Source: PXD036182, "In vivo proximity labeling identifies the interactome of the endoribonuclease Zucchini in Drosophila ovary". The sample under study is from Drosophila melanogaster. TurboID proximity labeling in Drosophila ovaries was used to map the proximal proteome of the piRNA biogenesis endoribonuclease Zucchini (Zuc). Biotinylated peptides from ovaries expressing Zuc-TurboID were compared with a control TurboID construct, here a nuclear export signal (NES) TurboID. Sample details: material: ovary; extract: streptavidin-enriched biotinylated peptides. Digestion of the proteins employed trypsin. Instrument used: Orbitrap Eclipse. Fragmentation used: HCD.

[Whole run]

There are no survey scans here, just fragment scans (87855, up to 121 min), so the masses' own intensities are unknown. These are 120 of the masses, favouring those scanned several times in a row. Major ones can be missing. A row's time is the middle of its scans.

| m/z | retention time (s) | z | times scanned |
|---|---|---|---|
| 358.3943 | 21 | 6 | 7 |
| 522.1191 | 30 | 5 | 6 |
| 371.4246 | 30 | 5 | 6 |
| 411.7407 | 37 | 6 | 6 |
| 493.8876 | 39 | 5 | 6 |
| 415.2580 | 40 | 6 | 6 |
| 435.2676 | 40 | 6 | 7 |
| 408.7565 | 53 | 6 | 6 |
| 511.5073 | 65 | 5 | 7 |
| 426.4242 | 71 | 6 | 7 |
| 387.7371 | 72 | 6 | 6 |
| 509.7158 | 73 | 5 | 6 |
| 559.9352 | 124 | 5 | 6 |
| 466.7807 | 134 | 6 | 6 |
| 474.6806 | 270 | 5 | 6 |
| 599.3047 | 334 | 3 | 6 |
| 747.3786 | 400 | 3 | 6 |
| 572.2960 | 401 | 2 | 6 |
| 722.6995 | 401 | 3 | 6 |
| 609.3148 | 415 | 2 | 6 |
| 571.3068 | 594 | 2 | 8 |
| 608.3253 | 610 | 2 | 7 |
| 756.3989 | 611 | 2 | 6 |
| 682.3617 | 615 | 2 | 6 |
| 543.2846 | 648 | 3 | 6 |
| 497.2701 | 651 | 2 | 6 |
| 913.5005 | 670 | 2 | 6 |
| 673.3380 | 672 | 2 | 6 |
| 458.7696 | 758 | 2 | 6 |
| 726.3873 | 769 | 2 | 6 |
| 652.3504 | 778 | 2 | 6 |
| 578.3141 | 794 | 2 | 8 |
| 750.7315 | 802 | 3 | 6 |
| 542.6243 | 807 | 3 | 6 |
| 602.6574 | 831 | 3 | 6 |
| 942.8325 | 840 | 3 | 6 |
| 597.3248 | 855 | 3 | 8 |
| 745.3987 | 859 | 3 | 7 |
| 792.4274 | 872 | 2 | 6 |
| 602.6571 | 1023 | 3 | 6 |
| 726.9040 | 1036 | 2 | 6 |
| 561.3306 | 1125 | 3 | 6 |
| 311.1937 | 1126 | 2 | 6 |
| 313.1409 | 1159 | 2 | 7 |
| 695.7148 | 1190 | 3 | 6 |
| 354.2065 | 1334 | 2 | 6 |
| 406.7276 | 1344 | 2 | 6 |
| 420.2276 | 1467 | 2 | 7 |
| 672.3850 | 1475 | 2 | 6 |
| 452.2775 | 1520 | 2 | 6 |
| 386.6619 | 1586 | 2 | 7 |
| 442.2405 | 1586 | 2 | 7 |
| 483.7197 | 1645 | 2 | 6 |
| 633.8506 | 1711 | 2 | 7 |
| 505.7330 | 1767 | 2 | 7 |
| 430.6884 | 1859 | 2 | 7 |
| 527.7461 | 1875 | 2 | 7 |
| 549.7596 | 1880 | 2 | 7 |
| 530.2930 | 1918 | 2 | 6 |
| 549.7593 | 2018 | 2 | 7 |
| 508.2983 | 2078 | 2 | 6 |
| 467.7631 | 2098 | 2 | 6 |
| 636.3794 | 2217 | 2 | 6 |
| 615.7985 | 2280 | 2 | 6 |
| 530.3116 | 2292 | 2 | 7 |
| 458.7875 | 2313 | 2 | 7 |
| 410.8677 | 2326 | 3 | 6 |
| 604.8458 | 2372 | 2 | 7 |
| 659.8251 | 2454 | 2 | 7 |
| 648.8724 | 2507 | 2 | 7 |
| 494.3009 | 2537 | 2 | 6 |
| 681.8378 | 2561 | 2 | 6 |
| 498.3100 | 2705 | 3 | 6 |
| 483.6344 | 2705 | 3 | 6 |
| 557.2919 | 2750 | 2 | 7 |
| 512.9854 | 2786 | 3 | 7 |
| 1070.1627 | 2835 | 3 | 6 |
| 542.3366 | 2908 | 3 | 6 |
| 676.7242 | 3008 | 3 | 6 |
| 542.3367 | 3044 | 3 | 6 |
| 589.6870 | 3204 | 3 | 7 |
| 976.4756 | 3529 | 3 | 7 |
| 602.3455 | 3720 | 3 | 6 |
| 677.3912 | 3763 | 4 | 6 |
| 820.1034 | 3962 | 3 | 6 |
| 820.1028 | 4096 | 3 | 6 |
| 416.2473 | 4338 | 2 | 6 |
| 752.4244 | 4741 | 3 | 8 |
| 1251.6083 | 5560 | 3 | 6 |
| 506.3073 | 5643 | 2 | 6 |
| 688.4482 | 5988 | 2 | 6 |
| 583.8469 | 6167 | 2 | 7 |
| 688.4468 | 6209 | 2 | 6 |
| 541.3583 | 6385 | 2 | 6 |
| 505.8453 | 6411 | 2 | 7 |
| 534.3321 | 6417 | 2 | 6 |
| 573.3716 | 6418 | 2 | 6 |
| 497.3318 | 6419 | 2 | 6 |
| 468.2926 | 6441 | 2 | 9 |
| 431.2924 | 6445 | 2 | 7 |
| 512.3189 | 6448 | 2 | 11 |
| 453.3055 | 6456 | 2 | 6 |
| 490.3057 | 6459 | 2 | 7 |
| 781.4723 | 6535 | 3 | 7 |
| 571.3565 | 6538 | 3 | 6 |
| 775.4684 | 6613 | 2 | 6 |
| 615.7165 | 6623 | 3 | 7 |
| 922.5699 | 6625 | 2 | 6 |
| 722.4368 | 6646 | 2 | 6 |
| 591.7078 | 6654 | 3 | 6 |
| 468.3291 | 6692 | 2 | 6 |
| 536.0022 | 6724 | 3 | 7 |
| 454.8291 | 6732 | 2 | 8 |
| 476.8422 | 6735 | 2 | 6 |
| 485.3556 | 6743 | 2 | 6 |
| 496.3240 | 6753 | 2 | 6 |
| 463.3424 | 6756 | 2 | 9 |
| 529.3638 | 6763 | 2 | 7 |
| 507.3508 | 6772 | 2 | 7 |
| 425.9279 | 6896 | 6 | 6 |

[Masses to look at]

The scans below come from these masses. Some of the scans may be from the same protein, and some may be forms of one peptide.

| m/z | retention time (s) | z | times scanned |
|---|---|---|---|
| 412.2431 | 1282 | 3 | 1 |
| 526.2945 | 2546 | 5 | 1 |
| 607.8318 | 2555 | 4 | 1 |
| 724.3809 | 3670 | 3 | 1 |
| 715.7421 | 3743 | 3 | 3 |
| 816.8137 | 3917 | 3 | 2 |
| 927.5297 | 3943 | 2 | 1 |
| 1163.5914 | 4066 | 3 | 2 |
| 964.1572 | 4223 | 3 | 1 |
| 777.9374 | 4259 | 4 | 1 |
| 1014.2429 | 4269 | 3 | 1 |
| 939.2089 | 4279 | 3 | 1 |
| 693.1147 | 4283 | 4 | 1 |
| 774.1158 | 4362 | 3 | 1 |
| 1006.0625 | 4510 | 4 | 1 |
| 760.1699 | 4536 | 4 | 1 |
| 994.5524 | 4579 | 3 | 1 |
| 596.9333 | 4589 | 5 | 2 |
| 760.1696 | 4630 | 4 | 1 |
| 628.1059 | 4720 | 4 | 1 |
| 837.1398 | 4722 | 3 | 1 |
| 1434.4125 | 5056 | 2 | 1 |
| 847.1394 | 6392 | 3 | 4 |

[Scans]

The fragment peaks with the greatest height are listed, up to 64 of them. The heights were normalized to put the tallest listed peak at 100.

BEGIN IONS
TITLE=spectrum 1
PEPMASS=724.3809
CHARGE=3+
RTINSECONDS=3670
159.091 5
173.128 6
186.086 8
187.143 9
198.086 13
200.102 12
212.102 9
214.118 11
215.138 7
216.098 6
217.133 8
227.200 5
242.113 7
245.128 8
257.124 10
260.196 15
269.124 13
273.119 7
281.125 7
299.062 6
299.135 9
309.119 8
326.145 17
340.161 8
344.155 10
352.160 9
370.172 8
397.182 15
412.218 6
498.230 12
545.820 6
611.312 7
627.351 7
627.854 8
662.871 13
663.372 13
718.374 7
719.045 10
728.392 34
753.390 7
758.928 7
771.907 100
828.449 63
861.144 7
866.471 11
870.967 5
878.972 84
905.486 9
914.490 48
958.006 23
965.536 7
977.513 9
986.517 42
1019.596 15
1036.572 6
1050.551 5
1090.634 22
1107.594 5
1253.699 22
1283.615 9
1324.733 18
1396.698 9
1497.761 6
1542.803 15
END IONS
Assignments:
* 186.086 = internal GAG
* 187.143 = y_3(2+)
* 198.086 = internal AGS-H2O
* 200.102 = b_3
* 215.138 = internal TL
* 216.098 = internal AGS
* 257.124 = b_4
* 260.196 = y_2
* 273.119 = internal GAGS
* 326.145 = b_5-H2O
* 344.155 = b_5
* 397.182 = b_6-H2O
* 498.230 = b_7-H2O
* 545.820 = y_11(2+)
* 611.312 = b_8-H2O
* 627.351 = y_12(2+)
* 627.854 = y_12(2+) isotope
* 662.871 = y_13(2+)
* 663.372 = y_13(2+) isotope
* 718.374 = p-H2O(3+)
* 728.392 = y_14(2+)
* 771.907 = y_15(2+)
* 828.449 = y_16(2+)
* 878.972 = y_17(2+)
* 905.486 = y_18-H2O(2+)
* 914.490 = y_18(2+)
* 958.006 = y_19(2+)
* 977.513 = y_20-H2O(2+)
* 986.517 = y_20(2+)
* 1019.596 = y_10
* 1050.551 = y_22(2+)
* 1090.634 = y_11
* 1253.699 = y_12
* 1324.733 = y_13
* 1542.803 = y_15
Putative peptide: AGAGSATLSMAYAGARFAGSLLK, probability 0.99
From: Malate dehydrogenase, mitochondrial (Mdh2, Q9VEB1)

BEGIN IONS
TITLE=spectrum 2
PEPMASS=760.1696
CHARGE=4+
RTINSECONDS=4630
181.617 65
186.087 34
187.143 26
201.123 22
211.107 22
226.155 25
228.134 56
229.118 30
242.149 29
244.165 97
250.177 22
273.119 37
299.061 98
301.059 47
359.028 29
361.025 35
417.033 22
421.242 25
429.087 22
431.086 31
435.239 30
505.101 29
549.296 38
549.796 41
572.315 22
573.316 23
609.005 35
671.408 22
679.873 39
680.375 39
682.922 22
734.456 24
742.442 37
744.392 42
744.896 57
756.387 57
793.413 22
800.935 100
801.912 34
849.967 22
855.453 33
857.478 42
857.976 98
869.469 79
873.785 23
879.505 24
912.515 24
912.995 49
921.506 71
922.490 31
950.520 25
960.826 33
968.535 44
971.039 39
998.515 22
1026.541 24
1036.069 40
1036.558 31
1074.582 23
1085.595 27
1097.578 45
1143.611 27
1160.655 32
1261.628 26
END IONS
Assignments:
* 201.123 = a_2
* 211.107 = b_2-H2O
* 226.155 = y_2-H2O
* 228.134 = internal NL
* 229.118 = b_2
* 242.149 = internal QL
* 244.165 = y_2
* 435.239 = b_7(2+)
* 549.296 = b_9(2+)
* 549.796 = b_9(2+) isotope
* 572.315 = y_10(2+)
* 671.408 = y_6
* 679.873 = y_12(2+)
* 680.375 = y_12(2+) isotope
* 742.442 = y_7
* 744.392 = y_13(2+)
* 744.896 = y_13(2+) isotope
* 756.387 = b_6
* 800.935 = y_14(2+)
* 857.478 = y_15(2+)
* 869.469 = b_7
* 879.505 = y_8
* 912.995 = y_16-NH3(2+)
* 921.506 = y_16(2+)
* 950.520 = b_8-H2O
* 968.535 = b_8
* 971.039 = y_17(2+)
* 1097.578 = b_9
* 1143.611 = y_10
Putative peptide: LDDK(cam)NLLVEVQLLESKTYHALSNLPK, probability 0.60; else LDD(cam)KNLLVEVQLLESKTYHALSNLPK, probability 0.10
The doubt is over which residue is modified.
From: 26S proteasome non-ATPase regulatory subunit 11 (Rpn6, Q7KLV9), if the peptide is right

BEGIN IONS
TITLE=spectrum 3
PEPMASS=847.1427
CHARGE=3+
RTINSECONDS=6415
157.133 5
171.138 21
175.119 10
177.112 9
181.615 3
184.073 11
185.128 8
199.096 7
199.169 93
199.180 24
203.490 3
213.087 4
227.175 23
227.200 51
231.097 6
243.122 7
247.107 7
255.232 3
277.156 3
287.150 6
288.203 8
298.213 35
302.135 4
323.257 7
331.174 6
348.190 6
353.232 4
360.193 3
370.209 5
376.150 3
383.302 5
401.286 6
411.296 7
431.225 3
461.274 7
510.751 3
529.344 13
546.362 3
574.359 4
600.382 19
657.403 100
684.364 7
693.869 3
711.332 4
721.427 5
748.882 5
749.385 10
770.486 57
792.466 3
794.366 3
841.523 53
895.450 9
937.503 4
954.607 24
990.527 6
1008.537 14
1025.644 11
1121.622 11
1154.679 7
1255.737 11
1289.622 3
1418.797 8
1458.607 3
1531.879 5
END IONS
Assignments:
* 157.133 = internal IA-CO
* 175.119 = y_1
* 185.128 = internal IA
* 199.180 = a_2
* 213.087 = internal TE-H2O
* 227.175 = b_2
* 231.097 = internal TE
* 277.156 = internal LY
* 288.203 = y_2
* 298.213 = b_3
* 302.135 = internal TEA
* 348.190 = internal ALY
* 370.209 = internal LGAQ
* 383.302 = a_4
* 401.286 = y_3
* 411.296 = b_4
* 461.274 = internal IALY
* 529.344 = y_4
* 546.362 = a_5
* 574.359 = b_5
* 600.382 = y_5
* 657.403 = y_6
* 721.427 = b_6
* 770.486 = y_7
* 841.523 = y_8
* 937.503 = b_8
* 954.607 = y_9
* 990.527 = b_9-H2O
* 1008.537 = b_9
* 1025.644 = y_10
* 1121.622 = b_10
* 1154.679 = y_11
* 1255.737 = y_12
* 1418.797 = y_13
* 1531.879 = y_14
Putative peptide: LIALYFDTALYTEALALGAQLLR, probability 0.99
From: 26S proteasome non-ATPase regulatory subunit 11 (Rpn6, Q7KLV9)

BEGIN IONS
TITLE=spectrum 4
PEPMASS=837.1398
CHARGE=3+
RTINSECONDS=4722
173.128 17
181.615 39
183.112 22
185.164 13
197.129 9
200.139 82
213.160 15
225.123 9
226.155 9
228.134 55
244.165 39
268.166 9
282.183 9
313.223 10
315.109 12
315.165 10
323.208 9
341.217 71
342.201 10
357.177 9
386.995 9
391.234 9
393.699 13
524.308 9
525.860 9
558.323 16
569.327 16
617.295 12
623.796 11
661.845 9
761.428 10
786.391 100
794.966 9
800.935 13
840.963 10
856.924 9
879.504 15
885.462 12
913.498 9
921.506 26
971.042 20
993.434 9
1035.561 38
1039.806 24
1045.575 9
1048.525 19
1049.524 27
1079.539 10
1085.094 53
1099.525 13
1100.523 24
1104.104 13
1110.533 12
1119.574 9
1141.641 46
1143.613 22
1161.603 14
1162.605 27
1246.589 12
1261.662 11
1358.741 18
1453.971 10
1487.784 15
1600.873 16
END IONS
Assignments:
* 185.164 = internal LV-CO
* 200.139 = a_2
* 213.160 = internal LV
* 226.155 = y_2-H2O
* 228.134 = b_2
* 244.165 = y_2
* 313.223 = a_3
* 315.165 = internal LSN
* 323.208 = b_3-H2O
* 341.217 = b_3
* 342.201 = internal LVE
* 357.177 = internal EVQ
* 558.323 = y_5
* 569.327 = b_5
* 761.428 = y_20(3+)
* 800.935 = y_14(2+)
* 879.504 = y_8
* 921.506 = y_16(2+)
* 971.042 = y_17(2+)
* 1035.561 = y_18(2+)
* 1085.094 = y_19(2+)
* 1141.641 = y_20(2+)
* 1143.613 = y_10
* 1358.741 = y_12
* 1487.784 = y_13
* 1600.873 = y_14
Putative peptide: NLLVEVQLLESKTYHALSNLPK, probability 0.99
From: 26S proteasome non-ATPase regulatory subunit 11 (Rpn6, Q7KLV9)

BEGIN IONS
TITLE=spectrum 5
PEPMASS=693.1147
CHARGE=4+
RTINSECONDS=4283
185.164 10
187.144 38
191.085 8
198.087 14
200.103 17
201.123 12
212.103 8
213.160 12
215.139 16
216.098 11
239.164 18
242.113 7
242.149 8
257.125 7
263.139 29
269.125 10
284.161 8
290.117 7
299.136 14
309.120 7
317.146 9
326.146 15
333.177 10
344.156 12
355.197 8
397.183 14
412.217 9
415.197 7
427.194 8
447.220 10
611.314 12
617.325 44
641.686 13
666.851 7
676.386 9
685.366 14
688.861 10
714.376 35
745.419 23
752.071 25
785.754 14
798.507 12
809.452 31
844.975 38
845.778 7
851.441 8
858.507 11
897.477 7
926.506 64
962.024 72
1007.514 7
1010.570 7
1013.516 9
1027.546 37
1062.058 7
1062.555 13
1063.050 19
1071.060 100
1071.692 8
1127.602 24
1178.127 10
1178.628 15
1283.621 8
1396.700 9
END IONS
Against scan 1, the neutral mass is about 598.31 Da heavier. Recurring here: that scan's b_3, b_4 and b_5. Moved by the same mass, divided by the ion's charge: that scan's y_2 to 858.507 (y_8 here), y_11(2+) to 844.975 (y_17(2+) here), y_12(2+) to 926.506 (y_18(2+) here), y_13(2+) to 962.024 (y_19(2+) here), y_14(2+) to 1027.546 (y_20(2+) here).
Assignments:
* 187.144 = internal TL-CO
* 198.087 = internal AGS-H2O
* 200.103 = b_3
* 201.123 = internal LS
* 215.139 = internal TL
* 216.098 = internal AGS
* 257.125 = b_4
* 290.117 = internal SMA
* 317.146 = internal GSAT
* 326.146 = b_5-H2O
* 333.177 = y_3
* 344.156 = b_5
* 397.183 = b_6-H2O
* 415.197 = b_6
* 447.220 = y_4
* 611.314 = b_8-H2O
* 617.325 = y_6
* 641.686 = y_19(3+)
* 685.366 = y_20(3+)
* 688.861 = p-NH3(4+)
* 714.376 = y_21(3+)
* 745.419 = y_7
* 752.071 = y_22(3+)
* 785.754 = y_23(3+)
* 809.452 = y_16(2+)
* 844.975 = y_17(2+)
* 858.507 = y_8
* 926.506 = y_18(2+)
* 962.024 = y_19(2+)
* 1027.546 = y_20(2+)
* 1062.058 = y_21-H2O(2+)
* 1062.555 = y_21-NH3(2+)
* 1063.050 = y_21-NH3(2+) isotope
* 1071.060 = y_21(2+)
* 1127.602 = y_22(2+)
* 1178.127 = y_23(2+)
* 1178.628 = y_23(2+) isotope
Putative peptide: AGAGSATLSMAYAGARFAGSLLKGLNGEK, probability 0.99
From: Malate dehydrogenase, mitochondrial (Mdh2, Q9VEB1)

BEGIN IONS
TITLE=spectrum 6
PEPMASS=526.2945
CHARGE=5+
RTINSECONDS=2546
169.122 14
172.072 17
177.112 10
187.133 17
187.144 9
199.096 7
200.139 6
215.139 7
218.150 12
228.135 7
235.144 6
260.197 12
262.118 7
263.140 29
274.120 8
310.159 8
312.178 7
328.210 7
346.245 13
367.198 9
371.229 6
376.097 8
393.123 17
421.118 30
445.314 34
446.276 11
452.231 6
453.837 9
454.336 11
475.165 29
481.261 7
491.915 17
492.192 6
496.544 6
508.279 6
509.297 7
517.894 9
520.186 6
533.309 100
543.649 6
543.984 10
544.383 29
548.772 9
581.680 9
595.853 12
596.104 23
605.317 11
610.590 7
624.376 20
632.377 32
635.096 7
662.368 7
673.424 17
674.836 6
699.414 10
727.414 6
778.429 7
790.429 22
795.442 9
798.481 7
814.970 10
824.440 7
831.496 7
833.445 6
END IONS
Assignments:
* 172.072 = b_2
* 200.139 = y_2-H2O
* 218.150 = y_2
* 328.210 = y_6-H2O(2+)
* 346.245 = y_3
* 371.229 = internal IEK
* 445.314 = y_4
* 543.649 = y_15(3+)
* 543.984 = y_15(3+) isotope
* 544.383 = y_5
* 673.424 = y_6
* 790.429 = b_14-NH3(2+)
* 814.970 = y_15(2+)
* 831.496 = y_8
Putative peptide: GNQDTIEKLTVRIQEAGTEVVKAK, probability 0.90
From: Malate dehydrogenase, mitochondrial (Mdh2, Q9VEB1)

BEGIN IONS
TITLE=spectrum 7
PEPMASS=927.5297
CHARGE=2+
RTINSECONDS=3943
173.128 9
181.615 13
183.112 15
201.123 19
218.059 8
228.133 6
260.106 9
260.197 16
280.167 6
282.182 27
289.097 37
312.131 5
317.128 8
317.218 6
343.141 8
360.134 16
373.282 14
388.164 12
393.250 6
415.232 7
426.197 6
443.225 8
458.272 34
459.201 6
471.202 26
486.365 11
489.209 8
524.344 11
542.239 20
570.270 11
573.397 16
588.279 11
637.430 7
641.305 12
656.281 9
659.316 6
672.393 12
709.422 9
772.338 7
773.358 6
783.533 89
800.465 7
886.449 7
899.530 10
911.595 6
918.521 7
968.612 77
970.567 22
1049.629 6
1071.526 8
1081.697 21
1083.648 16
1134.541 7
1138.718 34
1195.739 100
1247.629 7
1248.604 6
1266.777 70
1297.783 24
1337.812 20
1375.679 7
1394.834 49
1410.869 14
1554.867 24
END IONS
Assignments:
* 173.128 = a_2
* 183.112 = b_2-H2O
* 201.123 = b_2
* 218.059 = internal C(cam)G
* 228.133 = internal GGI
* 260.106 = internal VC(cam)
* 260.197 = y_2
* 282.182 = b_3-H2O
* 289.097 = internal C(cam)GA
* 317.128 = internal VC(cam)G
* 360.134 = internal C(cam)GAA
* 373.282 = y_3
* 388.164 = internal VC(cam)GA
* 486.365 = y_4
* 524.344 = internal PLSLL
* 570.270 = b_6-H2O
* 573.397 = y_5
* 588.279 = b_6
* 637.430 = internal PLSLLL
* 641.305 = b_7-H2O
* 659.316 = b_7
* 773.358 = b_9
* 783.533 = y_7
* 886.449 = b_10
* 911.595 = y_8
* 918.521 = p-H2O(2+)
* 968.612 = y_9
* 1071.526 = b_12
* 1081.697 = y_10
* 1138.718 = y_11
* 1195.739 = y_12
* 1266.777 = y_13
* 1337.812 = y_14
* 1394.834 = y_15
* 1554.867 = y_16
Putative peptide: VTVC(cam)GAAGGIGQPLSLLLK, probability 0.99
From: Malate dehydrogenase, mitochondrial (Mdh2, Q9VEB1)

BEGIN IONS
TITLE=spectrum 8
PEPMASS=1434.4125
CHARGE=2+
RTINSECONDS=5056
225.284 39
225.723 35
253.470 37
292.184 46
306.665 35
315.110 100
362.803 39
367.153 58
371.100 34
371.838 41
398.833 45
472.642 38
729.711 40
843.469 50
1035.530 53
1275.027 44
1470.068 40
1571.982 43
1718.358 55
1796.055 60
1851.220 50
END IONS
Assignments: no assignments
Putative peptide: unknown

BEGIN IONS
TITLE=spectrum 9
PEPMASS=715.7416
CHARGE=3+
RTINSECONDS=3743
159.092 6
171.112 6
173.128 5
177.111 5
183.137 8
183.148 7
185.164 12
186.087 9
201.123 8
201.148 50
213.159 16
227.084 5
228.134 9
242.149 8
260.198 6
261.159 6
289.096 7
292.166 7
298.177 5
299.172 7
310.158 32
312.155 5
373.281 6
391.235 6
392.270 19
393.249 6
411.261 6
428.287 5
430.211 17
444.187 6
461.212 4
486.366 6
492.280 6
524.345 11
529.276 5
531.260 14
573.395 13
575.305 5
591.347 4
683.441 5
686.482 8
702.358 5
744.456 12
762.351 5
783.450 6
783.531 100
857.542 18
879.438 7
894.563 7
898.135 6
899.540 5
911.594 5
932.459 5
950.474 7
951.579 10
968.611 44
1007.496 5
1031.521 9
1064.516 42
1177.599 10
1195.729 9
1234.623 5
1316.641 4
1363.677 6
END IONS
Against scan 7, the neutral mass is about 291.16 Da heavier. Shared peaks include scan 7's y_2, y_3, y_4, y_5, y_7, y_8, y_9 and y_12. Shifted by that mass: that scan's b_2 to 492.280 (b_4 here), b_6 to 879.438 (b_8 here), b_7 to 950.474 (b_9 here), b_9 to 1064.516 (b_11 here), b_10 to 1177.599 (b_12 here).
Assignments:
* 171.112 = internal GI
* 173.128 = internal VT-CO
* 186.087 = internal GQ
* 201.123 = internal VT
* 228.134 = internal GGI
* 260.198 = y_2
* 289.096 = internal C(cam)GA
* 292.166 = b_2
* 298.177 = internal PLS
* 299.172 = internal IGQ
* 373.281 = y_3
* 391.235 = b_3
* 392.270 = y_7(2+)
* 411.261 = internal PLSL
* 428.287 = internal KVTV
* 486.366 = y_4
* 492.280 = b_4
* 524.345 = internal PLSLL
* 573.395 = y_5
* 591.347 = b_5
* 686.482 = y_6
* 783.531 = y_7
* 879.438 = b_8
* 894.563 = y_8-NH3
* 911.594 = y_8
* 932.459 = b_9-H2O
* 950.474 = b_9
* 951.579 = y_9-NH3
* 968.611 = y_9
* 1007.496 = b_10
* 1064.516 = b_11
* 1177.599 = b_12
* 1195.729 = y_12
* 1234.623 = b_13
Putative peptide: YKVTVC(cam)GAAGGIGQPLSLLLK, probability 0.99
From: Malate dehydrogenase, mitochondrial (Mdh2, Q9VEB1)

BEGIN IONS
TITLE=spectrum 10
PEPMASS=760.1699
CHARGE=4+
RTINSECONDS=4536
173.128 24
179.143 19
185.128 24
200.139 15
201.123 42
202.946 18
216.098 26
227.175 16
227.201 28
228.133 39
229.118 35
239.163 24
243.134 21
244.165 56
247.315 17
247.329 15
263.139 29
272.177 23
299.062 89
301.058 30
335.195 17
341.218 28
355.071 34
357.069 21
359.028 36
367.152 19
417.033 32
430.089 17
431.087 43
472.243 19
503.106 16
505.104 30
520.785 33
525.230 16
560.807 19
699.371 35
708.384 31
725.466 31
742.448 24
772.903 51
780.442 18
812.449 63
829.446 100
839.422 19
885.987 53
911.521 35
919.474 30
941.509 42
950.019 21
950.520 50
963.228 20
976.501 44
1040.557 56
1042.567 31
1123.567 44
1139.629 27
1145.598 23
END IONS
Assignments:
* 185.128 = internal AL
* 200.139 = internal NL-CO
* 201.123 = a_2
* 227.175 = internal LL
* 228.133 = internal NL
* 229.118 = b_2
* 243.134 = internal LE
* 244.165 = y_2
* 341.218 = internal NLL
* 472.243 = b_4
* 520.785 = b_9(2+)
* 699.371 = b_6
* 708.384 = y_12(2+)
* 742.448 = y_7
* 772.903 = y_13(2+)
* 780.442 = y_20(3+)
* 812.449 = b_7
* 829.446 = y_14(2+)
* 885.987 = y_15(2+)
* 911.521 = b_8
* 941.509 = y_16-NH3(2+)
* 950.019 = y_16(2+)
* 1040.557 = b_9
* 1042.567 = y_9
* 1139.629 = b_10
Putative peptide: LDDKNLLVEVQLLESK(cam)TYHALSNLPK, probability 0.60; else LDDKNLLVEVQLLESKTYH(cam)ALSNLPK, probability 0.10
The doubt is over which residue is modified.
From: 26S proteasome non-ATPase regulatory subunit 11 (Rpn6, Q7KLV9), if the peptide is right

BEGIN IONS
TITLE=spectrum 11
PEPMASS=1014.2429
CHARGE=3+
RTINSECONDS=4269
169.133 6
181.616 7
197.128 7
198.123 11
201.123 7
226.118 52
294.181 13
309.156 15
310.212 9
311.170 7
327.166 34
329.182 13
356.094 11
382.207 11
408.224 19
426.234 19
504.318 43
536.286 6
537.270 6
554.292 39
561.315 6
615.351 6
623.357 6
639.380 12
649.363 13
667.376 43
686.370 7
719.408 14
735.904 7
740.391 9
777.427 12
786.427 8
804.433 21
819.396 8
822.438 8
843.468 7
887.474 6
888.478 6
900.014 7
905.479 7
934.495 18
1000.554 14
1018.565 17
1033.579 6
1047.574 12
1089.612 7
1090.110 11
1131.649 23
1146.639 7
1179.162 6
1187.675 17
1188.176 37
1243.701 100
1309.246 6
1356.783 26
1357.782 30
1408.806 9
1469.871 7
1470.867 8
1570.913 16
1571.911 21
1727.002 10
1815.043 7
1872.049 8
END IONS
Assignments:
* 169.133 = internal PV-CO
* 197.128 = internal PV
* 198.123 = a_2
* 201.123 = internal TV
* 226.118 = b_2
* 294.181 = y_2
* 309.156 = b_3-H2O
* 310.212 = internal IPV
* 311.170 = internal QTV-H2O
* 327.166 = b_3
* 329.182 = internal QTV
* 408.224 = b_4-H2O
* 426.234 = b_4
* 504.318 = y_4
* 536.286 = b_5-H2O
* 537.270 = b_5-NH3
* 554.292 = b_5
* 561.315 = internal PVIGGH
* 615.351 = y_5-NH3
* 639.380 = a_6
* 649.363 = b_6-H2O
* 667.376 = b_6
* 686.370 = b_14(2+)
* 719.408 = y_6
* 735.904 = b_15(2+)
* 777.427 = b_16-H2O(2+)
* 786.427 = b_16(2+)
* 934.495 = y_8
* 1047.574 = y_9
* 1089.612 = y_21(2+)
* 1090.110 = y_21(2+) isotope
* 1146.639 = y_10
* 1179.162 = y_23-NH3(2+)
* 1187.675 = y_23(2+)
* 1188.176 = y_23(2+) isotope
* 1243.701 = y_11
* 1356.783 = y_12
* 1357.782 = y_26(2+)
* 1469.871 = y_13
* 1470.867 = y_13 isotope
* 1570.913 = y_14
* 1571.911 = y_14 isotope
* 1727.002 = y_16
Putative peptide: PQTVQIPVIGGHSGVTILPVLSQSQPLFK, probability 0.99
From: Malate dehydrogenase, mitochondrial (Mdh2, Q9VEB1)

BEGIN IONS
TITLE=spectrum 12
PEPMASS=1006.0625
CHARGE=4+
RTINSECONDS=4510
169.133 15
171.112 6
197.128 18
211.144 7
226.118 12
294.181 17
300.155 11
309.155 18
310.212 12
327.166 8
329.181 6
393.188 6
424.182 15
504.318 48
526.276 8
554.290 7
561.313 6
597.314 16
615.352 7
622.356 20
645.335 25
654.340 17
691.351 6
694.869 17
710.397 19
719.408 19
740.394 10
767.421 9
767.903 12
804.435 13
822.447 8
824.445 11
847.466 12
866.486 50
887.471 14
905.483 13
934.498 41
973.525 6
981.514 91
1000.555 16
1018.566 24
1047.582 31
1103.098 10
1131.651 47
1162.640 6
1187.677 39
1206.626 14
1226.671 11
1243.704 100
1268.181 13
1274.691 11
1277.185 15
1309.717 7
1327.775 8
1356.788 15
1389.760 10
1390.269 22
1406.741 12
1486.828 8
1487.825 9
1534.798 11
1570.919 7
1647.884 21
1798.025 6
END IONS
Compared with scan 11, this peptide measures about 980.51 Da heavier. Recurring here: scan 11's y_4, y_6, y_8, y_9, y_11, y_12, y_14 and y_23(2+). Shifted by that mass: scan 11's b_2 to 1206.626 (b_12 here), b_4 to 1406.741 (b_14 here), b_5 to 1534.798 (b_15 here), b_6 to 1647.884 (b_16 here).
Assignments:
* 169.133 = internal PV-CO
* 171.112 = internal IG
* 197.128 = internal PV
* 211.144 = internal IP
* 226.118 = internal PQ
* 294.181 = y_2
* 309.155 = internal PQT-H2O
* 310.212 = internal IPV
* 327.166 = internal PQT
* 329.181 = internal QTV
* 504.318 = y_4
* 526.276 = b_5
* 554.290 = internal PQTVQ
* 561.313 = internal PVIGGH
* 597.314 = b_6
* 615.352 = y_5-NH3
* 622.356 = y_11(2+)
* 645.335 = b_13-H2O(2+)
* 654.340 = b_13(2+)
* 694.869 = b_14-H2O(2+)
* 710.397 = b_7
* 719.408 = y_6
* 767.421 = b_8
* 767.903 = b_15(2+)
* 824.445 = b_16(2+)
* 847.466 = y_7
* 866.486 = b_9
* 934.498 = y_8
* 981.514 = b_10
* 1047.582 = y_9
* 1187.677 = y_23(2+)
* 1206.626 = b_12
* 1226.671 = y_11-NH3
* 1243.704 = y_11
* 1268.181 = b_26-NH3(2+)
* 1356.788 = y_12
* 1389.760 = b_28(2+)
* 1390.269 = b_28(2+) isotope
* 1406.741 = b_14
* 1487.825 = b_30(2+)
* 1534.798 = b_15
* 1570.919 = y_14
* 1647.884 = b_16
Putative peptide: AFIGHALGVDPQTVQIPVIGGHSGVTILPVLSQSQPLFK, probability 0.99
From: Malate dehydrogenase, mitochondrial (Mdh2, Q9VEB1)

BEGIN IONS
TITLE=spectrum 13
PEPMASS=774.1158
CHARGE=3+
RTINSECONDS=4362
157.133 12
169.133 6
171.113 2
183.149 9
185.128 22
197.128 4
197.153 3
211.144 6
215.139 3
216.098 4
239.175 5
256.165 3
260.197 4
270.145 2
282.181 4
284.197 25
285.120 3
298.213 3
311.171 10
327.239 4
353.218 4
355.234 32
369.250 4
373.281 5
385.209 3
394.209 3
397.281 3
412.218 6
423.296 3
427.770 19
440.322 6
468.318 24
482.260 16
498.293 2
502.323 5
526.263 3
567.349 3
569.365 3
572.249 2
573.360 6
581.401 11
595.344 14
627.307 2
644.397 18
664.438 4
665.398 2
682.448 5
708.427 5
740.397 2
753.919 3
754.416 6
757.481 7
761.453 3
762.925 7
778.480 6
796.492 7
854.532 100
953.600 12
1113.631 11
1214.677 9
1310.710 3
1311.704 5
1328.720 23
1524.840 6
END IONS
Assignments:
* 157.133 = a_2
* 169.133 = internal PV-CO
* 171.113 = internal VA
* 183.149 = internal PI-CO
* 185.128 = b_2
* 197.128 = internal PV
* 211.144 = internal PI
* 215.139 = internal IT
* 216.098 = internal TN
* 256.165 = internal IAA
* 260.197 = y_2
* 282.181 = internal PIA
* 284.197 = b_3
* 298.213 = internal AII
* 311.171 = internal NPV
* 327.239 = a_4
* 353.218 = internal PIAA
* 355.234 = b_4
* 373.281 = y_3
* 385.209 = internal IAAE
* 397.281 = internal LVAI
* 412.218 = internal TNPV
* 427.770 = y_8(2+)
* 440.322 = a_5
* 468.318 = b_5
* 482.260 = internal PIAAE
* 502.323 = y_4
* 572.249 = internal PVNTC(cam)
* 573.360 = y_5
* 581.401 = b_6
* 595.344 = internal PIAAEI
* 644.397 = y_6
* 664.438 = b_7-H2O
* 682.448 = b_7
* 753.919 = y_14-H2O(2+)
* 754.416 = y_14-NH3(2+)
* 757.481 = y_7
* 762.925 = y_14(2+)
* 778.480 = b_8-H2O
* 796.492 = b_8
* 854.532 = y_8
* 953.600 = y_9
* 1113.631 = y_10
* 1214.677 = y_11
* 1310.710 = y_12-H2O
* 1311.704 = y_12-NH3
* 1328.720 = y_12
* 1524.840 = y_14
Putative peptide: ALVAIITNPVNTC(cam)VPIAAEILK, probability 0.99
From: Malate dehydrogenase, mitochondrial (Mdh2, Q9VEB1)

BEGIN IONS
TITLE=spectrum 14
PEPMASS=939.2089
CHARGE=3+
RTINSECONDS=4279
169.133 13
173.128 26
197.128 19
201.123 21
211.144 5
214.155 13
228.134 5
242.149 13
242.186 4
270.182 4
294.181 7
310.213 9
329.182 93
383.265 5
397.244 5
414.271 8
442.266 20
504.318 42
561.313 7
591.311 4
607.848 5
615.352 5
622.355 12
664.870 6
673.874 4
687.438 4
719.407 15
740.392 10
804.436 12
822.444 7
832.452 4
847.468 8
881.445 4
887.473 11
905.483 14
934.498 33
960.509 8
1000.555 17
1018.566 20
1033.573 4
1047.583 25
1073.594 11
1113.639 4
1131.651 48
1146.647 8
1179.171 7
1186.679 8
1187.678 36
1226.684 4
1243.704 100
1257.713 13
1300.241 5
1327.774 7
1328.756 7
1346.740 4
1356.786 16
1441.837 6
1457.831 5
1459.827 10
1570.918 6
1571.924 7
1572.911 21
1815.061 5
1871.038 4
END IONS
Compared with scan 11, this peptide measures about 225.10 Da lighter. Recurring here: that scan's y_4, y_6, y_8, y_9, y_11, y_12, y_14 and y_23(2+). Moved by the same mass, divided by the ion's charge: that scan's b_5 to 329.182 (b_3 here), b_6 to 442.266 (b_4 here), b_16(2+) to 673.874 (b_14(2+) here).
Assignments:
* 169.133 = internal PV-CO
* 173.128 = a_2
* 197.128 = internal PV
* 201.123 = b_2
* 211.144 = internal IP
* 214.155 = internal QI-CO
* 228.134 = internal VQ
* 242.149 = internal QI
* 270.182 = internal VIG
* 294.181 = y_2
* 310.213 = internal IPV
* 329.182 = b_3
* 397.244 = internal PVLS
* 414.271 = a_4
* 442.266 = b_4
* 504.318 = y_4
* 561.313 = internal PVIGGH
* 615.352 = y_5-NH3
* 622.355 = y_11(2+)
* 664.870 = b_14-H2O(2+)
* 673.874 = b_14(2+)
* 719.407 = y_6
* 847.468 = y_7
* 934.498 = y_8
* 1047.583 = y_9
* 1179.171 = y_23-NH3(2+)
* 1187.678 = y_23(2+)
* 1226.684 = y_11-NH3
* 1243.704 = y_11
* 1346.740 = b_14
* 1356.786 = y_12
* 1459.827 = b_15
* 1570.918 = y_14
* 1571.924 = y_14 isotope
* 1572.911 = b_16
Putative peptide: TVQIPVIGGHSGVTILPVLSQSQPLFK, probability 0.99
From: Malate dehydrogenase, mitochondrial (Mdh2, Q9VEB1)

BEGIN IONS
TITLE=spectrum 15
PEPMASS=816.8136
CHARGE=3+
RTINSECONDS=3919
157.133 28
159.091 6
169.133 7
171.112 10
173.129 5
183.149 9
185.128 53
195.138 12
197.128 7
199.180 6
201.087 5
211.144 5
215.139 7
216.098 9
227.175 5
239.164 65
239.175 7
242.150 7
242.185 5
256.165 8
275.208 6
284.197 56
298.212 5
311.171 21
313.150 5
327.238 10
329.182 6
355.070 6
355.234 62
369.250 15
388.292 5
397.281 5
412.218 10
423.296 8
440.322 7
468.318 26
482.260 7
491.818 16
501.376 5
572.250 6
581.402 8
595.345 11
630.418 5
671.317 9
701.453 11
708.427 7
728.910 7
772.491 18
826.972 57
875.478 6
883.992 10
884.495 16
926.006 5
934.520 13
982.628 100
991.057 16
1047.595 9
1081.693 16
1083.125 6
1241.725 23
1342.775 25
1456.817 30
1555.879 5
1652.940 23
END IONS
Relative to scan 13, this peptide measures about 128.09 Da heavier. Shared peaks include scan 13's b_2, b_3, b_4, b_5 and b_6. Shifted by that mass: scan 13's y_2 to 388.292 (y_3 here), y_3 to 501.376 (y_4 here), y_4 to 630.418 (y_5 here), y_5 to 701.453 (y_6 here), y_6 to 772.491 (y_7 here).
Assignments:
* 157.133 = a_2
* 169.133 = internal PV-CO
* 171.112 = internal VA
* 183.149 = internal PI-CO
* 185.128 = b_2
* 197.128 = internal PV
* 199.180 = internal II-CO
* 201.087 = internal AE
* 211.144 = internal PI
* 215.139 = internal IT
* 216.098 = internal TN
* 227.175 = internal II
* 242.185 = internal LK
* 256.165 = internal IAA
* 275.208 = y_2
* 284.197 = b_3
* 298.212 = internal AII
* 311.171 = internal NPV
* 313.150 = internal TNP
* 327.238 = a_4
* 329.182 = internal ITN
* 355.234 = b_4
* 388.292 = y_3
* 397.281 = internal LVAI
* 412.218 = internal TNPV
* 440.322 = a_5
* 468.318 = b_5
* 482.260 = internal PIAAE
* 491.818 = y_9(2+)
* 501.376 = y_4
* 572.250 = internal PVNTC(cam)
* 581.402 = b_6
* 595.345 = internal PIAAEI
* 630.418 = y_5
* 671.317 = internal PVNTC(cam)V
* 701.453 = y_6
* 728.910 = y_13(2+)
* 772.491 = y_7
* 826.972 = y_15(2+)
* 875.478 = y_16-NH3(2+)
* 883.992 = y_16(2+)
* 884.495 = y_16(2+) isotope
* 926.006 = y_17-NH3(2+)
* 934.520 = y_17(2+)
* 982.628 = y_9
* 991.057 = y_18(2+)
* 1047.595 = y_19(2+)
* 1081.693 = y_10
* 1083.125 = y_20(2+)
* 1241.725 = y_11
* 1342.775 = y_12
* 1456.817 = y_13
* 1555.879 = y_14
* 1652.940 = y_15
Putative peptide: ALVAIITNPVNTC(cam)VPIAAEILKK, probability 0.99
From: Malate dehydrogenase, mitochondrial (Mdh2, Q9VEB1)

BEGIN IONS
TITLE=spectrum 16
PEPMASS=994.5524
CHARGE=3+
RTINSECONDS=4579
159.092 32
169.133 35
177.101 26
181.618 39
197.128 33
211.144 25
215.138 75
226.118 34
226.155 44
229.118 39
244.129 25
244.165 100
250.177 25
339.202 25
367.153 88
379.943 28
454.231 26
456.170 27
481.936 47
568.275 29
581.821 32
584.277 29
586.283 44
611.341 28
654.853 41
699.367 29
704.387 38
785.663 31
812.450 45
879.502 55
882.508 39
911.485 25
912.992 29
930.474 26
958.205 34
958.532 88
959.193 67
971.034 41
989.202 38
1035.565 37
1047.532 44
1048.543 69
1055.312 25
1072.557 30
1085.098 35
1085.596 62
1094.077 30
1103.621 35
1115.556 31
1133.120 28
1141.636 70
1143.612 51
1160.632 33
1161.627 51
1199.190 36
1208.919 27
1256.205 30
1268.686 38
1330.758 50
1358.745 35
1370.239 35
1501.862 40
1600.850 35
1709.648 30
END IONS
Assignments:
* 226.155 = y_2-H2O
* 229.118 = b_2
* 244.165 = y_2
* 454.231 = b_4-H2O
* 568.275 = b_5-H2O
* 586.283 = b_5
* 699.367 = b_6
* 812.450 = b_7
* 879.502 = y_8
* 912.992 = y_16-NH3(2+)
* 971.034 = y_17(2+)
* 1035.565 = y_18(2+)
* 1085.098 = y_19(2+)
* 1085.596 = y_19(2+) isotope
* 1133.120 = y_20-NH3(2+)
* 1141.636 = y_20(2+)
* 1143.612 = y_10
* 1358.745 = y_12
Putative peptide: LDDKNLLVEVQLLESKTYHALSNLPK selected as M+1, probability 0.90
From: 26S proteasome non-ATPase regulatory subunit 11 (Rpn6, Q7KLV9)

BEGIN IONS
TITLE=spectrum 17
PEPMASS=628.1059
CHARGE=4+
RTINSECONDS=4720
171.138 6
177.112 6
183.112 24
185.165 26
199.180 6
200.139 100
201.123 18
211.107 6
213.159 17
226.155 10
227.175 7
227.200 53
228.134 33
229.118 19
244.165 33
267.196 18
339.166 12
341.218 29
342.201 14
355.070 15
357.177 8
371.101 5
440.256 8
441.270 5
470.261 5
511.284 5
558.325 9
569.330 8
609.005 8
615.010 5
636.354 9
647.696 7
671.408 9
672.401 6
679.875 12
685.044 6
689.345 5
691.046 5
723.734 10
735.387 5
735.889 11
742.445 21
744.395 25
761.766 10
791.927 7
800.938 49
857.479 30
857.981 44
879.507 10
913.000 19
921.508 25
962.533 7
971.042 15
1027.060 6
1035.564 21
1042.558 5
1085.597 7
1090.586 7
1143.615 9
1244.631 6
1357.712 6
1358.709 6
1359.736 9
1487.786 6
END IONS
Same neutral mass as scan 4, in a different charge state and at about the same time. Shared peaks include scan 4's y_5, y_8, y_10, y_13, y_14(2+), y_16(2+), y_17(2+) and y_18(2+).
Assignments:
* 183.112 = internal LS-H2O
* 185.165 = internal LV-CO
* 199.180 = internal LL-CO
* 200.139 = a_2
* 201.123 = internal LS
* 211.107 = b_2-NH3
* 213.159 = internal LV
* 226.155 = y_2-H2O
* 227.175 = internal LL
* 228.134 = b_2
* 229.118 = internal VE
* 244.165 = y_2
* 339.166 = internal EVQ-H2O
* 341.218 = b_3
* 342.201 = internal LVE
* 357.177 = internal EVQ
* 440.256 = y_8(2+)
* 441.270 = internal LVEV
* 470.261 = internal EVQL
* 558.325 = y_5
* 569.330 = b_5
* 636.354 = y_11(2+)
* 647.696 = y_17(3+)
* 671.408 = y_6
* 679.875 = y_12(2+)
* 723.734 = y_19(3+)
* 735.387 = y_13-H2O(2+)
* 735.889 = y_13-NH3(2+)
* 742.445 = y_7
* 744.395 = y_13(2+)
* 791.927 = y_14-H2O(2+)
* 800.938 = y_14(2+)
* 857.479 = y_15(2+)
* 857.981 = y_15(2+) isotope
* 879.507 = y_8
* 913.000 = y_16-NH3(2+)
* 921.508 = y_16(2+)
* 962.533 = y_17-NH3(2+)
* 971.042 = y_17(2+)
* 1027.060 = y_18-NH3(2+)
* 1035.564 = y_18(2+)
* 1042.558 = y_9
* 1143.615 = y_10
* 1487.786 = y_13
Putative peptide: NLLVEVQLLESKTYHALSNLPK, probability 0.99
From: 26S proteasome non-ATPase regulatory subunit 11 (Rpn6, Q7KLV9)

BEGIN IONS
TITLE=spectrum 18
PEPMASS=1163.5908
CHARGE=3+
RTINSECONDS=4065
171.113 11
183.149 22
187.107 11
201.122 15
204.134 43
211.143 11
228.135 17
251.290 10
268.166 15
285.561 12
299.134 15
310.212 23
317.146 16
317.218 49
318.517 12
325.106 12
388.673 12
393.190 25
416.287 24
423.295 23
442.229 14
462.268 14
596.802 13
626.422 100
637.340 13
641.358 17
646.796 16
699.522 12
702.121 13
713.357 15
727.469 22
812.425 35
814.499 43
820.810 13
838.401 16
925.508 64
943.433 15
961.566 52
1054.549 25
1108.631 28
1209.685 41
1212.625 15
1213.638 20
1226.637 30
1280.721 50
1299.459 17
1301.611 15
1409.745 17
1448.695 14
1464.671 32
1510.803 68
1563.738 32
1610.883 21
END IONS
Assignments:
* 171.113 = b_2
* 183.149 = internal PL-CO
* 187.107 = y_2-NH3
* 201.122 = internal TV
* 204.134 = y_2
* 211.143 = internal PL
* 228.135 = internal LN
* 299.134 = internal QST-H2O
* 310.212 = internal PLV
* 317.146 = internal QST
* 317.218 = y_3
* 416.287 = y_4
* 423.295 = internal PLVL
* 626.422 = y_6
* 713.357 = b_7
* 727.469 = y_7
* 812.425 = b_8
* 814.499 = y_8
* 925.508 = b_9
* 961.566 = y_9
* 1054.549 = b_10
* 1108.631 = y_10
* 1209.685 = y_11
* 1280.721 = y_12
* 1301.611 = b_12
* 1464.671 = b_13
* 1510.803 = y_14
* 1563.738 = b_14
Putative peptide: GLNGEKNVIEC(cam)SYVQSTVTEATFFSTPLVLGK, probability 0.99
From: Malate dehydrogenase, mitochondrial (Mdh2, Q9VEB1)

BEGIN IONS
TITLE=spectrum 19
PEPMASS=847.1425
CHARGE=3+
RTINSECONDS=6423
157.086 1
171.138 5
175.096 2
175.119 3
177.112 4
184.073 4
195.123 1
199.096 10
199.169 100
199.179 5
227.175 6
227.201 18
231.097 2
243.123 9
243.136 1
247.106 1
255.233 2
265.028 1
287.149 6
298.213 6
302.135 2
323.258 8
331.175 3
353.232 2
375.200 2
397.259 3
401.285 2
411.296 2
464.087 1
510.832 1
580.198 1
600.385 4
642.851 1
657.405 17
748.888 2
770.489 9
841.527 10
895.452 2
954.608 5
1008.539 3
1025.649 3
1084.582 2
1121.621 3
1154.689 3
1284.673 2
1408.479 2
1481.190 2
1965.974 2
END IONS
Same precursor as scan 3 and at about the same time. The peaks in common include scan 3's y_3, y_5, y_6, y_7, y_8, y_9, y_10 and y_11.
Assignments:
* 175.119 = y_1
* 199.179 = a_2
* 227.175 = b_2
* 298.213 = b_3
* 302.135 = internal TEA
* 401.285 = y_3
* 411.296 = b_4
* 600.385 = y_5
* 657.405 = y_6
* 770.489 = y_7
* 841.527 = y_8
* 954.608 = y_9
* 1008.539 = b_9
* 1025.649 = y_10
* 1121.621 = b_10
* 1154.689 = y_11
* 1284.673 = b_11
Putative peptide: LIALYFDTALYTEALALGAQLLR, probability 0.99
From: 26S proteasome non-ATPase regulatory subunit 11 (Rpn6, Q7KLV9)

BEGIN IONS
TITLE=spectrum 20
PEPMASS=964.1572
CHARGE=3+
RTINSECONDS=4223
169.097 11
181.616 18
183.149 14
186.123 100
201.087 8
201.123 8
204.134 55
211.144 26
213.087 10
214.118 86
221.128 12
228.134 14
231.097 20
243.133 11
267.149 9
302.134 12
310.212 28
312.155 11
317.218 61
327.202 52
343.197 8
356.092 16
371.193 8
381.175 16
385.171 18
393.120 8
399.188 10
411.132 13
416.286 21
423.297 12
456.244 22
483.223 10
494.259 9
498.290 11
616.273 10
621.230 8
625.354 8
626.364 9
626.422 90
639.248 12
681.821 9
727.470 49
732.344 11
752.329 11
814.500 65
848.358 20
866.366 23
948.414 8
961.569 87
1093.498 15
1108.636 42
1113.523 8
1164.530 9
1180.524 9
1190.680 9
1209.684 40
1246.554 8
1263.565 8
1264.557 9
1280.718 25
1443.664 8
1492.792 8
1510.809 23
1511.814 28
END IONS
Against scan 18, this peptide measures about 598.30 Da lighter. Shared peaks include that scan's y_6, y_7, y_8, y_9, y_10, y_11, y_12 and y_14. Moved by the same mass: that scan's b_8 to 214.118 (b_2 here), b_9 to 327.202 (b_3 here), b_10 to 456.244 (b_4 here), b_13 to 866.366 (b_7 here).
Assignments:
* 183.149 = internal PL-CO
* 186.123 = a_2
* 201.087 = internal EA
* 201.123 = internal TV
* 204.134 = y_2
* 211.144 = internal PL
* 213.087 = internal TE-H2O
* 214.118 = b_2
* 228.134 = internal VQ
* 231.097 = internal TE
* 243.133 = internal IE
* 302.134 = internal TEA
* 310.212 = internal PLV
* 317.218 = y_3
* 327.202 = b_3
* 393.120 = internal C(cam)SY-H2O
* 411.132 = internal C(cam)SY
* 416.286 = y_4
* 423.297 = internal PLVL
* 456.244 = b_4
* 483.223 = internal TFFS
* 616.273 = b_5
* 626.422 = y_6
* 727.470 = y_7
* 814.500 = y_8
* 848.358 = b_7-H2O
* 866.366 = b_7
* 948.414 = b_8-NH3
* 961.569 = y_9
* 1093.498 = b_9
* 1108.636 = y_10
* 1180.524 = b_10
* 1209.684 = y_11
* 1263.565 = b_11-H2O
* 1264.557 = b_11-NH3
* 1280.718 = y_12
* 1492.792 = y_14-H2O
* 1510.809 = y_14
* 1511.814 = y_14 isotope
Putative peptide: NVIEC(cam)SYVQSTVTEATFFSTPLVLGK, probability 0.99
From: Malate dehydrogenase, mitochondrial (Mdh2, Q9VEB1)

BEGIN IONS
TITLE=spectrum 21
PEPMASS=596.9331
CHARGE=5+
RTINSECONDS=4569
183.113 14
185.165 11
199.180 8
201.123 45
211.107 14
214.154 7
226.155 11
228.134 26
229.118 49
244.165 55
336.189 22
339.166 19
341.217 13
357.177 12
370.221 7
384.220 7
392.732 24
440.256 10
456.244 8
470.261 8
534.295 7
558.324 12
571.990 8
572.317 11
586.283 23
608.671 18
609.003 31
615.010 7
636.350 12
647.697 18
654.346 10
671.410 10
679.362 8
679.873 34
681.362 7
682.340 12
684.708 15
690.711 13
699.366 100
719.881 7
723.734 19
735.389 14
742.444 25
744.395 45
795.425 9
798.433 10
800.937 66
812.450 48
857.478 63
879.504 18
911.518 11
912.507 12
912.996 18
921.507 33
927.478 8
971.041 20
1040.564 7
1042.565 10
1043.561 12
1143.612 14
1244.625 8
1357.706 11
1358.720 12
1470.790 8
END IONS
Against scan 4, this peptide measures about 471.23 Da heavier. Recurring here: that scan's y_2, y_5, y_8, y_10, y_14(2+), y_16(2+) and y_17(2+). Moved by the same mass: that scan's b_2 to 699.366 (b_6 here), b_3 to 812.450 (b_7 here), b_5 to 1040.564 (b_9 here).
Assignments:
* 201.123 = a_2
* 211.107 = b_2-H2O
* 226.155 = y_2-H2O
* 228.134 = internal NL
* 229.118 = b_2
* 244.165 = y_2
* 339.166 = internal EVQ-H2O
* 341.217 = internal NLL
* 357.177 = internal EVQ
* 440.256 = y_8(2+)
* 456.244 = internal VEVQ
* 470.261 = internal EVQL
* 534.295 = y_14(3+)
* 558.324 = y_5
* 571.990 = y_15(3+)
* 572.317 = y_10(2+)
* 586.283 = b_5
* 647.697 = y_17(3+)
* 671.410 = y_6
* 679.873 = y_12(2+)
* 681.362 = b_6-H2O
* 682.340 = b_6-NH3
* 690.711 = y_18(3+)
* 699.366 = b_6
* 723.734 = y_19(3+)
* 735.389 = y_13-H2O(2+)
* 742.444 = y_7
* 744.395 = y_13(2+)
* 795.425 = b_7-NH3
* 800.937 = y_14(2+)
* 812.450 = b_7
* 857.478 = y_15(2+)
* 879.504 = y_8
* 911.518 = b_8
* 912.507 = y_16-H2O(2+)
* 912.996 = y_16-NH3(2+)
* 921.507 = y_16(2+)
* 971.041 = y_17(2+)
* 1040.564 = b_9
* 1042.565 = y_9
* 1043.561 = y_9 isotope
* 1143.612 = y_10
Putative peptide: LDDKNLLVEVQLLESKTYHALSNLPK, probability 0.99
From: 26S proteasome non-ATPase regulatory subunit 11 (Rpn6, Q7KLV9)

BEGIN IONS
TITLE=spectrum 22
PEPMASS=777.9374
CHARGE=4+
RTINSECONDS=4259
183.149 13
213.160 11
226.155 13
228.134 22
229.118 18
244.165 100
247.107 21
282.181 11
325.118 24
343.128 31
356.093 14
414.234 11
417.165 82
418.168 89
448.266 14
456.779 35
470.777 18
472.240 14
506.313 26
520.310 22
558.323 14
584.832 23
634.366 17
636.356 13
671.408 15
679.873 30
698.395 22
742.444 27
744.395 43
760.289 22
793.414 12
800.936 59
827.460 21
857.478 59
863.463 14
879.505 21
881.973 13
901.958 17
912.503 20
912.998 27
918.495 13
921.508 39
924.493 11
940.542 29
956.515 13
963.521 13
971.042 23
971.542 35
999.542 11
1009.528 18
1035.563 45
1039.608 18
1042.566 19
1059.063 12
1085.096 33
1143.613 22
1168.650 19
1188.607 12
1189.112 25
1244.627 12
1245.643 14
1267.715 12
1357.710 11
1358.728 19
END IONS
Compared with scan 21, the neutral mass is about 128.09 Da heavier. The peaks in common include scan 21's y_9, y_10, y_12(2+), y_13(2+), y_14(2+), y_15(2+), y_16(2+) and y_17(2+). Moved by the same mass, divided by the ion's charge: scan 21's b_6 to 827.460 (b_7 here), b_7 to 940.542 (b_8 here), b_8 to 1039.608 (b_9 here), b_9 to 1168.650 (b_10 here), y_10(2+) to 636.356 (y_11(2+) here).
Assignments:
* 213.160 = internal LV
* 226.155 = y_2-H2O
* 228.134 = internal NL
* 229.118 = internal LD
* 244.165 = y_2
* 414.234 = b_7(2+)
* 470.777 = b_8(2+)
* 472.240 = b_4
* 520.310 = b_9(2+)
* 558.323 = y_5
* 584.832 = b_10(2+)
* 634.366 = b_11(2+)
* 636.356 = y_11(2+)
* 671.408 = y_6
* 679.873 = y_12(2+)
* 698.395 = b_12(2+)
* 742.444 = y_7
* 744.395 = y_13(2+)
* 800.936 = y_14(2+)
* 827.460 = b_7
* 857.478 = y_15(2+)
* 879.505 = y_8
* 912.503 = y_16-H2O(2+)
* 912.998 = y_16-NH3(2+)
* 921.508 = y_16(2+)
* 940.542 = b_8
* 956.515 = y_25(3+)
* 971.042 = y_17(2+)
* 971.542 = y_17(2+) isotope
* 1035.563 = y_18(2+)
* 1039.608 = b_9
* 1042.566 = y_9
* 1085.096 = y_19(2+)
* 1143.613 = y_10
* 1168.650 = b_10
* 1267.715 = b_11
* 1358.728 = y_12
Putative peptide: KLDDKNLLVEVQLLESKTYHALSNLPK, probability 0.99
From: 26S proteasome non-ATPase regulatory subunit 11 (Rpn6, Q7KLV9)

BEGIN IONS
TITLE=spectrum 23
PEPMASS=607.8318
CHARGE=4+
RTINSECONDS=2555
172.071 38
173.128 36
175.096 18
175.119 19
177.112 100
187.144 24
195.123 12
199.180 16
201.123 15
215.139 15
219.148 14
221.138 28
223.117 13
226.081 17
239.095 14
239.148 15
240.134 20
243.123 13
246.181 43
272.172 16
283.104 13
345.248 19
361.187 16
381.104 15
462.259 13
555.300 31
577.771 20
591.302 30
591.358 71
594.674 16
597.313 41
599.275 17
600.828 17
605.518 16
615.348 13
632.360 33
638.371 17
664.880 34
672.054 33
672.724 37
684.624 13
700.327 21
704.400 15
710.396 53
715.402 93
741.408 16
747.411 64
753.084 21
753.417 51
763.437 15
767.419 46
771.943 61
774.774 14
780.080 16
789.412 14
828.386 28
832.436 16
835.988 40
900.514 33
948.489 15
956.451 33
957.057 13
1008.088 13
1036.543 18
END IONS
Against scan 6, this peptide measures about 199.14 Da lighter. Shared peaks include scan 6's b_2. Shifted by that mass, divided by the ion's charge: that scan's y_4 to 246.181 (y_2 here), y_5 to 345.248 (y_3 here), y_8 to 632.360 (y_6 here), y_15(2+) to 715.402 (y_13(2+) here).
Assignments:
* 172.071 = b_2
* 173.128 = y_3(2+)
* 246.181 = y_2
* 283.104 = b_3-NH3
* 345.248 = y_3
* 615.348 = y_11(2+)
* 632.360 = y_6
* 638.371 = y_17(3+)
* 664.880 = y_12(2+)
* 672.054 = y_18(3+)
* 710.396 = y_19(3+)
* 715.402 = y_13(2+)
* 753.084 = y_20(3+)
* 753.417 = y_20(3+) isotope
* 763.437 = y_14-NH3(2+)
* 771.943 = y_14(2+)
* 832.436 = y_8
* 835.988 = y_15(2+)
* 900.514 = y_16(2+)
* 957.057 = y_17(2+)
Putative peptide: GNQDTIEKLTVRIQEAGTEVVK, probability 0.99
From: Malate dehydrogenase, mitochondrial (Mdh2, Q9VEB1)

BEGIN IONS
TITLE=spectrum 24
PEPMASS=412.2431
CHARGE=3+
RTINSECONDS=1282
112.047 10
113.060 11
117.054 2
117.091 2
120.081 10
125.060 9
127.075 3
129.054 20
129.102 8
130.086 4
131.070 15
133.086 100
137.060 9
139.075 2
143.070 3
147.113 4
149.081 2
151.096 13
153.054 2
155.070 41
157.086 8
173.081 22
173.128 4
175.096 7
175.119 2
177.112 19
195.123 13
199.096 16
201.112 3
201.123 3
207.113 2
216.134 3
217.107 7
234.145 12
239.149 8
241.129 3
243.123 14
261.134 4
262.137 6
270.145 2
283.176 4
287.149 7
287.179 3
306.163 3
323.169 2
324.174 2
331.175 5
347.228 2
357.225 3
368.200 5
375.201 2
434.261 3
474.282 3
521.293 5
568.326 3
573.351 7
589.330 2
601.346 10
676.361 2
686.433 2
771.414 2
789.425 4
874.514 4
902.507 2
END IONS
Assignments:
* 120.081 = F immonium
* 129.102 = y_1-H2O
* 130.086 = y_1-NH3
* 147.113 = y_1
* 173.128 = a_2
* 201.123 = b_2
* 216.134 = y_2-H2O
* 234.145 = y_2
* 347.228 = y_3
* 357.225 = b_3
* 434.261 = y_4
* 521.293 = y_5
* 568.326 = y_10(2+)
* 573.351 = a_5
* 601.346 = b_5
Putative peptide: VTRPFLSSISK, probability 0.90
From: 26S proteasome non-ATPase regulatory subunit 11 (Rpn6, Q7KLV9)

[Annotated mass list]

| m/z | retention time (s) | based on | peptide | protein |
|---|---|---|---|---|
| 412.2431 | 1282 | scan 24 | VTRPFLSSISK | Rpn6 |
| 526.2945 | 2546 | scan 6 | GNQDTIEKLTVRIQEAGTEVVKAK | Mdh2 |
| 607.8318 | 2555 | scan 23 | GNQDTIEKLTVRIQEAGTEVVK | Mdh2 |
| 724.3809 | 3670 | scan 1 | AGAGSATLSMAYAGARFAGSLLK | Mdh2 |
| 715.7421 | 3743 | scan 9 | YKVTVC(cam)GAAGGIGQPLSLLLK | Mdh2 |
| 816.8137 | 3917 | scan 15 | ALVAIITNPVNTC(cam)VPIAAEILKK | Mdh2 |
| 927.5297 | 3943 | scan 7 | VTVC(cam)GAAGGIGQPLSLLLK | Mdh2 |
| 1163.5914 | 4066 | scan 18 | GLNGEKNVIEC(cam)SYVQSTVTEATFFSTPLVLGK | Mdh2 |
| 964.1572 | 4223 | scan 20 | NVIEC(cam)SYVQSTVTEATFFSTPLVLGK | Mdh2 |
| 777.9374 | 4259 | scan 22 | KLDDKNLLVEVQLLESKTYHALSNLPK | Rpn6 |
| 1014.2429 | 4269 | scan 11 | PQTVQIPVIGGHSGVTILPVLSQSQPLFK | Mdh2 |
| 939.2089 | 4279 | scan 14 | TVQIPVIGGHSGVTILPVLSQSQPLFK | Mdh2 |
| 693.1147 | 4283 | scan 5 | AGAGSATLSMAYAGARFAGSLLKGLNGEK | Mdh2 |
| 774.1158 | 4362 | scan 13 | ALVAIITNPVNTC(cam)VPIAAEILK | Mdh2 |
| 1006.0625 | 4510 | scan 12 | AFIGHALGVDPQTVQIPVIGGHSGVTILPVLSQSQPLFK | Mdh2 |
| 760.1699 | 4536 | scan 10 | LDDKNLLVEVQLLESK(cam)TYHALSNLPK (uncertain) | Rpn6, if the peptide is right |
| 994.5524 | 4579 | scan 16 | LDDKNLLVEVQLLESKTYHALSNLPK selected as M+1 | Rpn6 |
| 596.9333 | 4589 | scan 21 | LDDKNLLVEVQLLESKTYHALSNLPK | Rpn6 |
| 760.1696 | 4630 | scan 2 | LDDK(cam)NLLVEVQLLESKTYHALSNLPK (uncertain) | Rpn6, if the peptide is right |
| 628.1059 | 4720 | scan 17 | NLLVEVQLLESKTYHALSNLPK | Rpn6 |
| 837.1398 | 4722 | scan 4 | NLLVEVQLLESKTYHALSNLPK | Rpn6 |
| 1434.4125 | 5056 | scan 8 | not assigned | - |
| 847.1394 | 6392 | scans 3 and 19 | LIALYFDTALYTEALALGAQLLR | Rpn6 |

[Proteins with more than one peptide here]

- Scans 1, 5, 6, 7, 9, 11, 12, 13, 14, 15, 18, 20 and 23: 13 peptides of Malate dehydrogenase, mitochondrial (Mdh2, Q9VEB1). These scans cover residues 25-45, 135-157 and 179-296 of its 336 residues.
- Scans 3, 4, 16, 17, 19, 21, 22 and 24: 5 peptides of 26S proteasome non-ATPase regulatory subunit 11 (Rpn6, Q7KLV9). These scans cover residues 72-82, 133-155 and 159-185 of its 422 residues. Scans 2 and 10 may belong here too.